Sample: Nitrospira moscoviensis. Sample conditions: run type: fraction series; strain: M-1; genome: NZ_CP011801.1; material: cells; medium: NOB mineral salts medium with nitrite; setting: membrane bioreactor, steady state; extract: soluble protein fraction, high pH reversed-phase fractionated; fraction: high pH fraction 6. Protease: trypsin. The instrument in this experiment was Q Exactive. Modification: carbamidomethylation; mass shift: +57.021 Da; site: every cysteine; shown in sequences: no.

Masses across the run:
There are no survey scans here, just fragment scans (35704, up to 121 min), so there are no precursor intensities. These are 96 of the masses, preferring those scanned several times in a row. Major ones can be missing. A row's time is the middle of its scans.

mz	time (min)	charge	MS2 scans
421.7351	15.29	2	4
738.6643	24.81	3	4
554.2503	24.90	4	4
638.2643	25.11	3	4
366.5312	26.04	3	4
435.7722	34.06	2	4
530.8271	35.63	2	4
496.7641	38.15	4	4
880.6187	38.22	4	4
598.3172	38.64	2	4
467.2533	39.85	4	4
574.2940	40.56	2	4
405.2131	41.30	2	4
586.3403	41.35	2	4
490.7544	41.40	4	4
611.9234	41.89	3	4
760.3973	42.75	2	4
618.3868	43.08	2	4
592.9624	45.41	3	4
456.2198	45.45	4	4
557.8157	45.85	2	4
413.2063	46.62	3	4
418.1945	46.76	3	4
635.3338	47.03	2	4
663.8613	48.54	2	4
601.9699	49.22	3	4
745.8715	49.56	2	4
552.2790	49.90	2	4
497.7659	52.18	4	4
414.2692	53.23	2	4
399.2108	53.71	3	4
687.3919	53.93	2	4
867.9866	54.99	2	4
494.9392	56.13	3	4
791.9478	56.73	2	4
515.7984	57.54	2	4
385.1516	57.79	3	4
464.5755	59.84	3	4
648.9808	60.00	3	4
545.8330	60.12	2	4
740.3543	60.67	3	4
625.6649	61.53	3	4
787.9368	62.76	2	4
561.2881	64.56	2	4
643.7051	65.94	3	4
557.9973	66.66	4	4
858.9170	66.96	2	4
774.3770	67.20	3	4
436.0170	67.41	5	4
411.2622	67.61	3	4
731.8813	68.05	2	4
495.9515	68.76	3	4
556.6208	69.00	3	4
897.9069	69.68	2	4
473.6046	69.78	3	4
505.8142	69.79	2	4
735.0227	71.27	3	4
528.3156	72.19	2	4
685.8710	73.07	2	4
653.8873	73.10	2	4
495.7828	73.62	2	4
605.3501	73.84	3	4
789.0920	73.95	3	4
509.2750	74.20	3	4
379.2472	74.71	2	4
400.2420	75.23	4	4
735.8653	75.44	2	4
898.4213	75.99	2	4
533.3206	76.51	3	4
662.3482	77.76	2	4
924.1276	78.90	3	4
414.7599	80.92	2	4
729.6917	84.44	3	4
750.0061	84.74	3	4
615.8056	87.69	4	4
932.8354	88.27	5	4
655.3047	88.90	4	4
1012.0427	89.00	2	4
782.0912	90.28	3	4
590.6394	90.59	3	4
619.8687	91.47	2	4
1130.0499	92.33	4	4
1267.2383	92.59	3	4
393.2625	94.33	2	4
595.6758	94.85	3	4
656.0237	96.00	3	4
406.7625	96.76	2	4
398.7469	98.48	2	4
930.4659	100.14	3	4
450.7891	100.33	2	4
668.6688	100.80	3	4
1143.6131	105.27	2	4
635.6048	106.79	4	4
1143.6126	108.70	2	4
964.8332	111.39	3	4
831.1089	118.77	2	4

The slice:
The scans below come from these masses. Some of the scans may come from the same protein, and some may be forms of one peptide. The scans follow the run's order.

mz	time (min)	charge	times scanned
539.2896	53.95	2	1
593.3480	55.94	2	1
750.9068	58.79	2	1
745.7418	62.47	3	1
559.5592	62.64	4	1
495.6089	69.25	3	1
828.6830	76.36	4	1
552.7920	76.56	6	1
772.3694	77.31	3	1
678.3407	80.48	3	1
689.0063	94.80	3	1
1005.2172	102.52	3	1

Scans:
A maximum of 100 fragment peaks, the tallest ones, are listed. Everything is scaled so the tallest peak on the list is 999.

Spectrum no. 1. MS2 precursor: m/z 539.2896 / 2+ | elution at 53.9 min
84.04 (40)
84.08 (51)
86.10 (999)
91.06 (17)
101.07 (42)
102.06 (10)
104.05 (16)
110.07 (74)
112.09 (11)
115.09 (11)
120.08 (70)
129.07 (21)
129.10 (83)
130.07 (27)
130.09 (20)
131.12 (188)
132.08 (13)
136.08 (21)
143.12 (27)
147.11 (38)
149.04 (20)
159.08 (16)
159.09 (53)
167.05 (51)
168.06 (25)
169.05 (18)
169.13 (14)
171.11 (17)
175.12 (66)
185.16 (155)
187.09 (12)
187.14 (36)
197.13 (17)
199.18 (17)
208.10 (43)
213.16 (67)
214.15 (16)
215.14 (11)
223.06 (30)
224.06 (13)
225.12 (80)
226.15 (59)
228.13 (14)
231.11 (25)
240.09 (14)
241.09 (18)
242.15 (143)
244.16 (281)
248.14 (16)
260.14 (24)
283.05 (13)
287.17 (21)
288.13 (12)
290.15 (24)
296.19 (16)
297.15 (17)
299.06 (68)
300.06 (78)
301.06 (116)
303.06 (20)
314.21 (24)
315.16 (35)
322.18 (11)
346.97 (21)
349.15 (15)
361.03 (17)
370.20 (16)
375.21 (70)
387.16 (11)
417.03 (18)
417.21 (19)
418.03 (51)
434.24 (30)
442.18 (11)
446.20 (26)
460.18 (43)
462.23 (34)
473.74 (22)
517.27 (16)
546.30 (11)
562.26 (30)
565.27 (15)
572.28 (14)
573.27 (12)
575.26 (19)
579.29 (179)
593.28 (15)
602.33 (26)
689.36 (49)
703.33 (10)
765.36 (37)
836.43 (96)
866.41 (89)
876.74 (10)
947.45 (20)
Suggested sequence: IQFSGGLMPK - confident, 99%
Protein: Pup deamidase/depupylase (dop, A0A0K2G8D5)
Labelled peaks:
147.11	y_1
244.16	y_2
375.21	y_3
602.33	y_6
689.36	y_7
836.43	y_8
242.15	b_2
129.10	y_1-H2O
130.09	y_1-NH3
226.15	y_2-H2O
947.45	y_9-NH3
473.74	y_9-H2O++
225.12	b_2-NH3
572.28	b_6-H2O
573.27	b_6-NH3
214.15	a_2
143.12	GL-CO internal
171.11	GL internal
228.13	GGL internal
315.16	SGGL internal
349.15	FSGG internal
84.04	Q-NH3 immonium
84.08	K-NH3 immonium
86.10	L/I immonium
101.07	Q immonium
104.05	M immonium
120.08	F immonium
Probably mixed in: VITWPGSYR, 2+, precursor 539.78. Ions: y_1 175.12, b_2 213.16, b_3 314.21, y_5 579.29, y_6 765.36, y_7 866.41

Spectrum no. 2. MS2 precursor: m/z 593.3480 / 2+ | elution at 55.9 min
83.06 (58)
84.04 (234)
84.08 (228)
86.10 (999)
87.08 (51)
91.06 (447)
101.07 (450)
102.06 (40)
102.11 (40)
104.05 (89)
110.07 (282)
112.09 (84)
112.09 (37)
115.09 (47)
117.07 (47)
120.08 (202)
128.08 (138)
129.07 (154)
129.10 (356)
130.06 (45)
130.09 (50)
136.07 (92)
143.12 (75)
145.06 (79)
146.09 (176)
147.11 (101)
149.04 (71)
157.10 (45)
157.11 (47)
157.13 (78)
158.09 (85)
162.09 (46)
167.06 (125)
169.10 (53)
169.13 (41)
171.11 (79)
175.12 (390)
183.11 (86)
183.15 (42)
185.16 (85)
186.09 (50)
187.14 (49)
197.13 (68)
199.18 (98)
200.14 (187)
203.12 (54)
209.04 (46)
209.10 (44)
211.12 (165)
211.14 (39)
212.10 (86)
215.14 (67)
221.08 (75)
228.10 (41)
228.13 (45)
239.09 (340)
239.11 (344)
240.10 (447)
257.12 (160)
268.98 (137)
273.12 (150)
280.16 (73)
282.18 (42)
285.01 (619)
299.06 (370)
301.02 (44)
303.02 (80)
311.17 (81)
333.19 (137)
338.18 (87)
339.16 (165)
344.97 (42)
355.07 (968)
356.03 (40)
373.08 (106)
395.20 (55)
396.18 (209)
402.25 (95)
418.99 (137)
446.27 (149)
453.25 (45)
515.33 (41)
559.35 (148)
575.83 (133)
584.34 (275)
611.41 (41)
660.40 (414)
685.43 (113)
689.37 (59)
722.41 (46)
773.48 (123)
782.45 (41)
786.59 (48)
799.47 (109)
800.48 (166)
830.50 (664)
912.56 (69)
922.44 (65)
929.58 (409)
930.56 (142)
Suggested sequence: QQVGLTLLGTR - confident, 99%
Protein: Putative Universal stress protein (NITMOv2_3831, A0A0K2GGY3)
Labelled peaks:
175.12	y_1
333.19	y_3
446.27	y_4
559.35	y_5
660.40	y_6
773.48	y_7
830.50	y_8
929.58	y_9
257.12	b_2
157.11	y_1-H2O
158.09	y_1-NH3
912.56	y_9-NH3
239.11	b_2-H2O
240.10	b_2-NH3
338.18	b_3-H2O
339.16	b_3-NH3
395.20	b_4-H2O
396.18	b_4-NH3
722.41	b_7-H2O
101.07	a_1
584.34	precursor-H2O++
84.04	Q-NH3 immonium
86.10	L/I immonium
112.09	R-NH3 immonium

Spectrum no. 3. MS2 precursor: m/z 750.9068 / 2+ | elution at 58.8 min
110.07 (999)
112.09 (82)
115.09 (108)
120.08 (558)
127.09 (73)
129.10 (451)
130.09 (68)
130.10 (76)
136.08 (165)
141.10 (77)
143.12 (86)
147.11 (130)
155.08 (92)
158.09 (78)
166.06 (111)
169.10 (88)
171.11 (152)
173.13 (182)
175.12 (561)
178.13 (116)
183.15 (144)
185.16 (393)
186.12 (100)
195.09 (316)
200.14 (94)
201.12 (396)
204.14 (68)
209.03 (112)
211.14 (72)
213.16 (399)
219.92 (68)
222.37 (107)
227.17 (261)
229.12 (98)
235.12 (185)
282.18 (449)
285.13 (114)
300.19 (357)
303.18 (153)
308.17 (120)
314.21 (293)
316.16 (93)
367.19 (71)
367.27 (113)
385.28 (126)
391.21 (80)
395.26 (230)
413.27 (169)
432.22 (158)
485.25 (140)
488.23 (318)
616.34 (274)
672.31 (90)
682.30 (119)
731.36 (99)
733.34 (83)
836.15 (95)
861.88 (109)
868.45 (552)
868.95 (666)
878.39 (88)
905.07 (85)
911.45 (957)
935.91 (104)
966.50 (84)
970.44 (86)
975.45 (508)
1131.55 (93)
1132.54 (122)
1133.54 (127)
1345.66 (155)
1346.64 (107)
Suggested sequence: IVSLLPM(ox)DSGPVTR - confident, 99%
Protein: Putative Universal stress protein (NITMOv2_3831, A0A0K2GGY3)
Labelled peaks:
175.12	y_1
616.34	y_6
731.36	y_7
878.39	y_8
975.45	y_9
488.23	y_9++
213.16	b_2
300.19	b_3
413.27	b_4
158.09	y_1-NH3
911.45	y_9-CH4SO
282.18	b_3-H2O
395.26	b_4-H2O
185.16	a_2
385.28	a_4
314.21	SLL internal
112.09	R-NH3 immonium

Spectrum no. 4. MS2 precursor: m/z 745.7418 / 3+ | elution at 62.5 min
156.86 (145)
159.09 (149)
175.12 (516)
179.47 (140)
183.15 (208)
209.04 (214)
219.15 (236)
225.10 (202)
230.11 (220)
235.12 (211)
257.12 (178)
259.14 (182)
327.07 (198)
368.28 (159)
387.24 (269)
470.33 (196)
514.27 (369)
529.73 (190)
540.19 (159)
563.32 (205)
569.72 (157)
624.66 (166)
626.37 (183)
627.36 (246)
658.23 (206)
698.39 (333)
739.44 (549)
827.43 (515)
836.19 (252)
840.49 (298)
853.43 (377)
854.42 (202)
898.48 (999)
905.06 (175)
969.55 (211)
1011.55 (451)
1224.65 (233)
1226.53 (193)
Suggested sequence: IREGLGLTQQQLAEALHTTR - confident, 99%
Protein: LexA repressor (lexA, A0A0K2GBJ9)
Labelled peaks:
175.12	y_1
514.27	y_4
627.36	y_5
698.39	y_6
827.43	y_7
898.48	y_8
1011.55	y_9
626.37	b_6
739.44	b_7
840.49	b_8
1224.65	b_11
259.14	y_2-NH3
230.11	TQ internal
257.12	QQ internal

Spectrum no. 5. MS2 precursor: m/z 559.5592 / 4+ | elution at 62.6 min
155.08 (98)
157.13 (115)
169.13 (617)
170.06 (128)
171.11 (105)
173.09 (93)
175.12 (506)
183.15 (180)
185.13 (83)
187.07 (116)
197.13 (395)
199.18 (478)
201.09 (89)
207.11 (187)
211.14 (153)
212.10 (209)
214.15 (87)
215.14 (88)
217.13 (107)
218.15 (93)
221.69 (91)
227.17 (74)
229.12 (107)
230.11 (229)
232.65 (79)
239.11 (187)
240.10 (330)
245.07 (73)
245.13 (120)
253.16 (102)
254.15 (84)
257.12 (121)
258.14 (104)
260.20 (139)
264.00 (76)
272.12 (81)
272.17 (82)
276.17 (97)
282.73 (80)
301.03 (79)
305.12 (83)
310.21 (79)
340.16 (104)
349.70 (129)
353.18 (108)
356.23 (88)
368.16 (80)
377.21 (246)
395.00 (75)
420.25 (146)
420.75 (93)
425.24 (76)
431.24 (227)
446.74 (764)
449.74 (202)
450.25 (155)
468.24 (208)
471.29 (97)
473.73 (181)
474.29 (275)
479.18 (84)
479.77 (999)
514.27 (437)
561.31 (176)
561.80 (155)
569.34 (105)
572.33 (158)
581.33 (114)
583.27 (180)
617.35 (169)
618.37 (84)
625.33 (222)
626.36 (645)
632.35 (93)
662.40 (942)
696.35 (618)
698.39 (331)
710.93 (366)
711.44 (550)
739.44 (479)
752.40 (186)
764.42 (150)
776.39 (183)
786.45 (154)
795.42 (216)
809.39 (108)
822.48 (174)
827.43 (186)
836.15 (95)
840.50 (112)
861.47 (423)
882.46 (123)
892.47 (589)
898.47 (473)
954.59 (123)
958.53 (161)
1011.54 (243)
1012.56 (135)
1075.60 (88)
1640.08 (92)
Same neutral mass as scan 4, in a different charge state and at about the same time. Shared peaks include that scan's b_7, b_8, y_1, y_4, y_6, y_7, y_8 and y_9.
Suggested sequence: IREGLGLTQQQLAEALHTTR - confident, 99%
Protein: LexA repressor (lexA, A0A0K2GBJ9)
Labelled peaks:
175.12	y_1
276.17	y_2
377.21	y_3
514.27	y_4
698.39	y_6
349.70	y_6++
827.43	y_7
898.47	y_8
449.74	y_8++
1011.54	y_9
569.34	b_5
626.36	b_6
739.44	b_7
840.50	b_8
420.75	b_8++
861.47	b_16++
561.31	y_10-H2O++
561.80	y_10-NH3++
625.33	y_11-H2O++
253.16	b_2-NH3
822.48	b_8-H2O
272.12	AEA internal
340.16	HTT internal

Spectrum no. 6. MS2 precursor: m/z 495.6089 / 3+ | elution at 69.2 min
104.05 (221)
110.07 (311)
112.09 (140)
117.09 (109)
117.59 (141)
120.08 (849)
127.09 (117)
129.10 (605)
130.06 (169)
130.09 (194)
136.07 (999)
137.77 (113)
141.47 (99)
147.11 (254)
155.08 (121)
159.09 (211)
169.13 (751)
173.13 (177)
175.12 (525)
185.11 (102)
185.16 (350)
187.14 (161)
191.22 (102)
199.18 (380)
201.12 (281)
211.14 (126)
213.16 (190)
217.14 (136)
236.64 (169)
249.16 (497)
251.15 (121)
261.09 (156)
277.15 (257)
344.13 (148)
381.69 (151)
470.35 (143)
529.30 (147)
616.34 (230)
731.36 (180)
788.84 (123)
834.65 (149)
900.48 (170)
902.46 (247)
Against scan 3, the neutral mass is about 15.99 Da lighter. Shared peaks include that scan's b_2, y_1, y_6 and y_7.
Suggested sequence: IVSLLPMDSGPVTR - fairly confident, 90%
Protein: Putative Universal stress protein (NITMOv2_3831, A0A0K2GGY3)
Labelled peaks:
175.12	y_1
236.64	y_4++
529.30	y_5
616.34	y_6
731.36	y_7
213.16	b_2
185.16	a_2
104.05	M immonium
112.09	R-NH3 immonium

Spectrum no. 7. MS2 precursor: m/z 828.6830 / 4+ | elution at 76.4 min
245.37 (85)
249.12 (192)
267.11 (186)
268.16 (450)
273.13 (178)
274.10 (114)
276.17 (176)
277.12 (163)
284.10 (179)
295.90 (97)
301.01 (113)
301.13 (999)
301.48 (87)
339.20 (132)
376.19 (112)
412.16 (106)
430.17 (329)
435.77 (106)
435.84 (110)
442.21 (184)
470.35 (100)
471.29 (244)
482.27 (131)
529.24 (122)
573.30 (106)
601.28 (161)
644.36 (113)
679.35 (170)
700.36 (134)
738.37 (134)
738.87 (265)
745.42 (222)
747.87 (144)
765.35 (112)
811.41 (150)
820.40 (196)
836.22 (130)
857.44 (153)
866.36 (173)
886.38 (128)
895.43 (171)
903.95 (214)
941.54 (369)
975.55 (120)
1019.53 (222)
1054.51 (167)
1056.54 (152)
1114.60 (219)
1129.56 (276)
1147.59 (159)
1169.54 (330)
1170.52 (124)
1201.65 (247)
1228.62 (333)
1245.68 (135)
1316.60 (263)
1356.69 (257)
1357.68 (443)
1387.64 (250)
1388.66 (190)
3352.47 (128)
Suggested sequence: LRPDYIGFGPIFKPGSKEDHDPVTGIEGLR picked at isotope +1 - tentative, 60%
Protein: Thiamine-phosphate synthase (thiE, A0A0K2GC15), if the peptide is right
Labelled peaks:
644.36	y_6
745.42	y_7
941.54	y_9
903.95	y_17++
482.27	b_4
1019.53	b_9
895.43	y_17-NH3++

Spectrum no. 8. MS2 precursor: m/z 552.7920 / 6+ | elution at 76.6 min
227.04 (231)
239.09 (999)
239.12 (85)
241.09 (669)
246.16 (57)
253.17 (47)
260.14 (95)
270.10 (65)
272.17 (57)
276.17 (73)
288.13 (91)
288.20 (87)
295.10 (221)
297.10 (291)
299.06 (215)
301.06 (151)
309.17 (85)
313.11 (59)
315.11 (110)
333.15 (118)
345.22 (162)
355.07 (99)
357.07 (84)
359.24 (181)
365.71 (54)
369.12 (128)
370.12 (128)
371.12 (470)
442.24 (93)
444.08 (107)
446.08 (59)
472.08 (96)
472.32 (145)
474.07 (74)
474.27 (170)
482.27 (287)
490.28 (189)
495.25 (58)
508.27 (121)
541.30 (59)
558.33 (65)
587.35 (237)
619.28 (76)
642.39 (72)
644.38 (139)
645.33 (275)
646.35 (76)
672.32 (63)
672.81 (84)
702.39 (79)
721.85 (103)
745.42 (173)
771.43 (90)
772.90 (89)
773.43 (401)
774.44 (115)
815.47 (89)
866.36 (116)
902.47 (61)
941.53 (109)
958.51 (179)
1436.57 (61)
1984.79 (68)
Suggested sequence: LRPDYIGFGPIFKPGSKEDHDPVTGIEGLR picked at isotope +1 - fairly confident, 90%
Protein: Thiamine-phosphate synthase (thiE, A0A0K2GC15)
Labelled peaks:
288.20	y_2
345.22	y_3
474.27	y_4
587.35	y_5
644.38	y_6
745.42	y_7
941.53	y_9
482.27	b_4
645.33	b_5
253.17	b_2-NH3

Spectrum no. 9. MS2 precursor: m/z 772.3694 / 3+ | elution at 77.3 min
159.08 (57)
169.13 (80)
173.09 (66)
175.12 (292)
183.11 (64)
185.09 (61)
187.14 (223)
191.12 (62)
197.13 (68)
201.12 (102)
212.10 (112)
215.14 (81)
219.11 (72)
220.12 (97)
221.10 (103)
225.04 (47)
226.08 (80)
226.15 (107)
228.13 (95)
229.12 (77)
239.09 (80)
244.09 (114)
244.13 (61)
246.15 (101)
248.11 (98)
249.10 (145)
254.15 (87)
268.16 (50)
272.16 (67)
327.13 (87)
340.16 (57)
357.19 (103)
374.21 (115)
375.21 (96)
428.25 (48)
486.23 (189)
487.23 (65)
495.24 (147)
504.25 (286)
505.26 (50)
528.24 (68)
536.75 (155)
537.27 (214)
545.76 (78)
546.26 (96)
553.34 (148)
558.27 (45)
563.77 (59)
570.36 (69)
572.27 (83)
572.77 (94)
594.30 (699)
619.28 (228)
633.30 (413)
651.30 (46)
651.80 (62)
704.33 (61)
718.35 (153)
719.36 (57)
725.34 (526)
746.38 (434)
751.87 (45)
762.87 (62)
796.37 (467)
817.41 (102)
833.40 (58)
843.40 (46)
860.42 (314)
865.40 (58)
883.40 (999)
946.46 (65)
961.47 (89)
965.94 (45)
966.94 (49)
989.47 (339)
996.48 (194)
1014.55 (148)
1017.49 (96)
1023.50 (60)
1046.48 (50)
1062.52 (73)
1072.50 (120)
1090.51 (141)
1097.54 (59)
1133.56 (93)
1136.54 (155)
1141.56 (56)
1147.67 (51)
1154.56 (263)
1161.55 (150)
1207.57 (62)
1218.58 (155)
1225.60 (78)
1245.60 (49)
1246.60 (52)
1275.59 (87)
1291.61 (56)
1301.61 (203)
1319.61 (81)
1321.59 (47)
Suggested sequence: RAEEFLNETAGTLSAMGYQAR - confident, 99%
Protein: Putative Universal stress protein (NITMOv2_3831, A0A0K2GGY3)
Labelled peaks:
175.12	y_1
246.15	y_2
374.21	y_3
537.27	y_4
594.30	y_5
725.34	y_6
796.37	y_7
883.40	y_8
996.48	y_9
1097.54	y_10
1154.56	y_11
1225.60	y_12
357.19	b_3
486.23	b_4
633.30	b_5
746.38	b_6
860.42	b_7
989.47	b_8
495.24	b_8++
1090.51	b_9
545.76	b_9++
1161.55	b_10
1218.58	b_11
1319.61	b_12
865.40	y_8-H2O
1136.54	y_11-H2O
1207.57	y_12-H2O
833.40	y_16-NH3++
340.16	b_3-NH3
843.40	b_7-NH3
1072.50	b_9-H2O
536.75	b_9-H2O++
572.27	b_10-H2O++
1301.61	b_12-H2O
651.30	b_12-H2O++
651.80	b_12-NH3++
961.47	a_8
1062.52	a_9
1133.56	a_10
159.08	GT internal
173.09	TA internal
183.11	LS-H2O internal
187.14	TL-CO internal
197.13	TL-H2O internal
201.12	LS internal
215.14	TL internal
226.08	NE-H2O internal
228.13	LN internal
244.09	NE internal
546.26	b_9++ isotope
572.77	b_10-H2O++ isotope

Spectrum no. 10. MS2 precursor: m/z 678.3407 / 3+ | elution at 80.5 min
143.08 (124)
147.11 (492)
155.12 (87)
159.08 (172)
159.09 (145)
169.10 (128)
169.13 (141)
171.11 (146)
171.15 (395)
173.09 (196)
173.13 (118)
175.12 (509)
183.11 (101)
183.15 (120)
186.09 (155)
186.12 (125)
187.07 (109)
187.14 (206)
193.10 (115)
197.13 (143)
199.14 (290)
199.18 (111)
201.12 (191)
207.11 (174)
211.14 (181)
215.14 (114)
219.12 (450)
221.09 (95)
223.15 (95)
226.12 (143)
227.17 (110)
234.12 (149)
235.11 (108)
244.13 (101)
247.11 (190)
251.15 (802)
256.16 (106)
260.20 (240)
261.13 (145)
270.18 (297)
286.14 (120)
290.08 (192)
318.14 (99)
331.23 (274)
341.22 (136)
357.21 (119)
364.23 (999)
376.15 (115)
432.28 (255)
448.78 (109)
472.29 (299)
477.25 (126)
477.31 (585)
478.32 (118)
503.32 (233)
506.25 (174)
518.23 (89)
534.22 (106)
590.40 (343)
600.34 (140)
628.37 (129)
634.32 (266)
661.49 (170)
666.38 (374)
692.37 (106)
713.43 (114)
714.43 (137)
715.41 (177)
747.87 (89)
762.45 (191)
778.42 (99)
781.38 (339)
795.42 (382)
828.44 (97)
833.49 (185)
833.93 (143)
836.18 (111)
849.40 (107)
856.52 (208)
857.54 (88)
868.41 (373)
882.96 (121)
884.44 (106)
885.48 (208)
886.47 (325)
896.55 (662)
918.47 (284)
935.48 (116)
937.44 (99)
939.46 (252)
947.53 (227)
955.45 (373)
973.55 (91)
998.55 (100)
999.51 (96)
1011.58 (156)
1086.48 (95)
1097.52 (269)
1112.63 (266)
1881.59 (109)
Suggested sequence: LHLIIGDANMCEYATALK - confident, 99%
Protein: Pup deamidase/depupylase (dop, A0A0K2G8D5)
Labelled peaks:
147.11	y_1
260.20	y_2
331.23	y_3
432.28	y_4
503.32	y_5
666.38	y_6
795.42	y_7
955.45	y_8
1086.48	y_9
251.15	b_2
364.23	b_3
477.31	b_4
590.40	b_5
762.45	b_7
833.49	b_8
947.53	b_9
937.44	y_8-H2O
223.15	a_2
226.12	ATA-H2O internal
244.13	ATA internal
286.14	IGD internal
357.21	ATAL internal

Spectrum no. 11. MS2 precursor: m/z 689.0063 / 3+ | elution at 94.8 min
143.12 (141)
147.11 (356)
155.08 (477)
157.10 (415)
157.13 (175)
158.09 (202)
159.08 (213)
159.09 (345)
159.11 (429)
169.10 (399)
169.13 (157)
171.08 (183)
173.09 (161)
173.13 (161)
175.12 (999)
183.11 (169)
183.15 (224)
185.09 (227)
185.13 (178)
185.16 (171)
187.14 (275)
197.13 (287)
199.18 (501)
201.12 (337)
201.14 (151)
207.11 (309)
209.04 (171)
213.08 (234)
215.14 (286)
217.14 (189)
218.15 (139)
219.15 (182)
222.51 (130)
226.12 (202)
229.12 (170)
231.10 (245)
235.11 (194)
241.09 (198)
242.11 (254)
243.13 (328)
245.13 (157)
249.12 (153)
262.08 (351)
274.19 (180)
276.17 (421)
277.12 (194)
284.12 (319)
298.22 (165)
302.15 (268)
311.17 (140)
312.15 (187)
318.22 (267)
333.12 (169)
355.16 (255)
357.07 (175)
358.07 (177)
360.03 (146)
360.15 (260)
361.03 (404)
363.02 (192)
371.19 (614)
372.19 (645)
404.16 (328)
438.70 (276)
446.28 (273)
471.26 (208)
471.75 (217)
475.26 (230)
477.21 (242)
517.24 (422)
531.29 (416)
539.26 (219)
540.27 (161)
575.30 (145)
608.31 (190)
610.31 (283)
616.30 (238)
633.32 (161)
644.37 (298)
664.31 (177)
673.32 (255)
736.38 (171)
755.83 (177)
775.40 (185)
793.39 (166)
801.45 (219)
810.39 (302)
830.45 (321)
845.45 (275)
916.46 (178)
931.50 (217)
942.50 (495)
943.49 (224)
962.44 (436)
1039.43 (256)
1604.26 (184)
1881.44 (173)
Suggested sequence: TCAAIFETAASPADALAAWK - fairly confident, 90%
Protein: Pup deamidase/depupylase (dop, A0A0K2G8D5)
Labelled peaks:
147.11	y_1
475.26	y_4
845.45	y_8
942.50	y_9
471.75	y_9++
262.08	b_2
333.12	b_3
404.16	b_4
517.24	b_5
664.31	b_6
159.09	W immonium

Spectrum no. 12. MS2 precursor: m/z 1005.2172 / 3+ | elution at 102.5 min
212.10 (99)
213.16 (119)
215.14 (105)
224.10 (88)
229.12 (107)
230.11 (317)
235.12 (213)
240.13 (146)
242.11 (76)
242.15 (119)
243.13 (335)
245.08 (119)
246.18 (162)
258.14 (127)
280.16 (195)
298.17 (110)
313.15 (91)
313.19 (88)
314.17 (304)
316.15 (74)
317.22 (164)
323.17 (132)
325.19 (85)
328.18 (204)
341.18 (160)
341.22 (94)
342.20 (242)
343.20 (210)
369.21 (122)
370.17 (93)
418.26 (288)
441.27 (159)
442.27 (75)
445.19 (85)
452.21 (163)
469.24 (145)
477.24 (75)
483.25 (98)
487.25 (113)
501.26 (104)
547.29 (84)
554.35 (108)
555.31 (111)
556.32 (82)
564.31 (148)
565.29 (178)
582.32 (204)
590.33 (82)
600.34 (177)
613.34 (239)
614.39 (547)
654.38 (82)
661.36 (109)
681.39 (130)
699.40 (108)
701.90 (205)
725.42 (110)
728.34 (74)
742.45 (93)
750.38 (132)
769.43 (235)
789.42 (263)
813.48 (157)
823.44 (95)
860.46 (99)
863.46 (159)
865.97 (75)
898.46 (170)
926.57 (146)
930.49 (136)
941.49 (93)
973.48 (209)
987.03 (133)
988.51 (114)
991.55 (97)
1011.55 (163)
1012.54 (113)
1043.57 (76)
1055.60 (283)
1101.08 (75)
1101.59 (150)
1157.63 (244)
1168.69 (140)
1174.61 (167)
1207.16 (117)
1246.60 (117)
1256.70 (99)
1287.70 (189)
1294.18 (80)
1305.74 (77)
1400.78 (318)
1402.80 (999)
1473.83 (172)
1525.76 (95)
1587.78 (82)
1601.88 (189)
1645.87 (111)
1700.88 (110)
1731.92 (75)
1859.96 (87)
Suggested sequence: VGTTQLVLDLIEEGAAPHIELAQPVTAVK picked at isotope +1 - confident, 99%
Protein: Pup deamidase/depupylase (dop, A0A0K2G8D5)
Labelled peaks:
246.18	y_2
317.22	y_3
418.26	y_4
614.39	y_6
742.45	y_7
813.48	y_8
926.57	y_9
1055.60	y_10
1168.69	y_11
1305.74	y_12
1402.80	y_13
701.90	y_13++
1473.83	y_14
1601.88	y_16
865.97	y_17++
1859.96	y_18
930.49	y_18++
987.03	y_19++
1043.57	y_20++
1101.08	y_21++
1157.63	y_22++
1207.16	y_23++
258.14	b_3
487.25	b_5
600.34	b_6
699.40	b_7
725.42	y_7-NH3
240.13	b_3-H2O
341.18	b_4-H2O
469.24	b_5-H2O
582.32	b_6-H2O
681.39	b_7-H2O
280.16	PVT-H2O internal
298.17	PVT internal
313.19	LAQ internal
314.17	ELA internal
325.19	QPV internal
328.18	VLD internal
341.22	QLV internal
342.20	LDL internal
343.20	TQL internal
369.21	PVTA internal
441.27	LVLD internal
477.24	PHIE internal
590.33	PHIEL internal
661.36	PHIELA internal
1101.59	y_21++ isotope

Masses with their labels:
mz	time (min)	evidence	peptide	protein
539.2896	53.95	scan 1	IQFSGGLMPK	dop
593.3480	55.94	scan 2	QQVGLTLLGTR	Putative Universal stress protein (A0A0K2GGY3)
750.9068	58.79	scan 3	IVSLLPM(ox)DSGPVTR	Putative Universal stress protein (A0A0K2GGY3)
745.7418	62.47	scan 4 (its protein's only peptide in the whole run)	IREGLGLTQQQLAEALHTTR	lexA (rests on one peptide)
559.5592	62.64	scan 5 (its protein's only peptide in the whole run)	IREGLGLTQQQLAEALHTTR	lexA (rests on one peptide)
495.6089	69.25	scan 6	IVSLLPMDSGPVTR	Putative Universal stress protein (A0A0K2GGY3)
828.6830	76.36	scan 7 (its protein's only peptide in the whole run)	LRPDYIGFGPIFKPGSKEDHDPVTGIEGLR picked at isotope +1 (uncertain)	thiE, if the peptide is right (rests on one peptide)
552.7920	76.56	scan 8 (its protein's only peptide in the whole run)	LRPDYIGFGPIFKPGSKEDHDPVTGIEGLR picked at isotope +1	thiE (rests on one peptide)
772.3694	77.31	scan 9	RAEEFLNETAGTLSAMGYQAR	Putative Universal stress protein (A0A0K2GGY3)
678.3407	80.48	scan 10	LHLIIGDANMCEYATALK	dop
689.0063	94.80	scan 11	TCAAIFETAASPADALAAWK	dop
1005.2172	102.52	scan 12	VGTTQLVLDLIEEGAAPHIELAQPVTAVK picked at isotope +1	dop

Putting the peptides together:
- Scans 1, 10, 11 and 12: 4 peptides of Pup deamidase/depupylase (dop, A0A0K2G8D5). These scans cover residues 248-294, 458-467 and 482-501 of its 506 residues.
- Scans 2, 3, 6 and 9: 3 peptides of Putative Universal stress protein (NITMOv2_3831, A0A0K2GGY3). These scans cover residues 72-85, 103-113 and 209-229 of its 287 residues.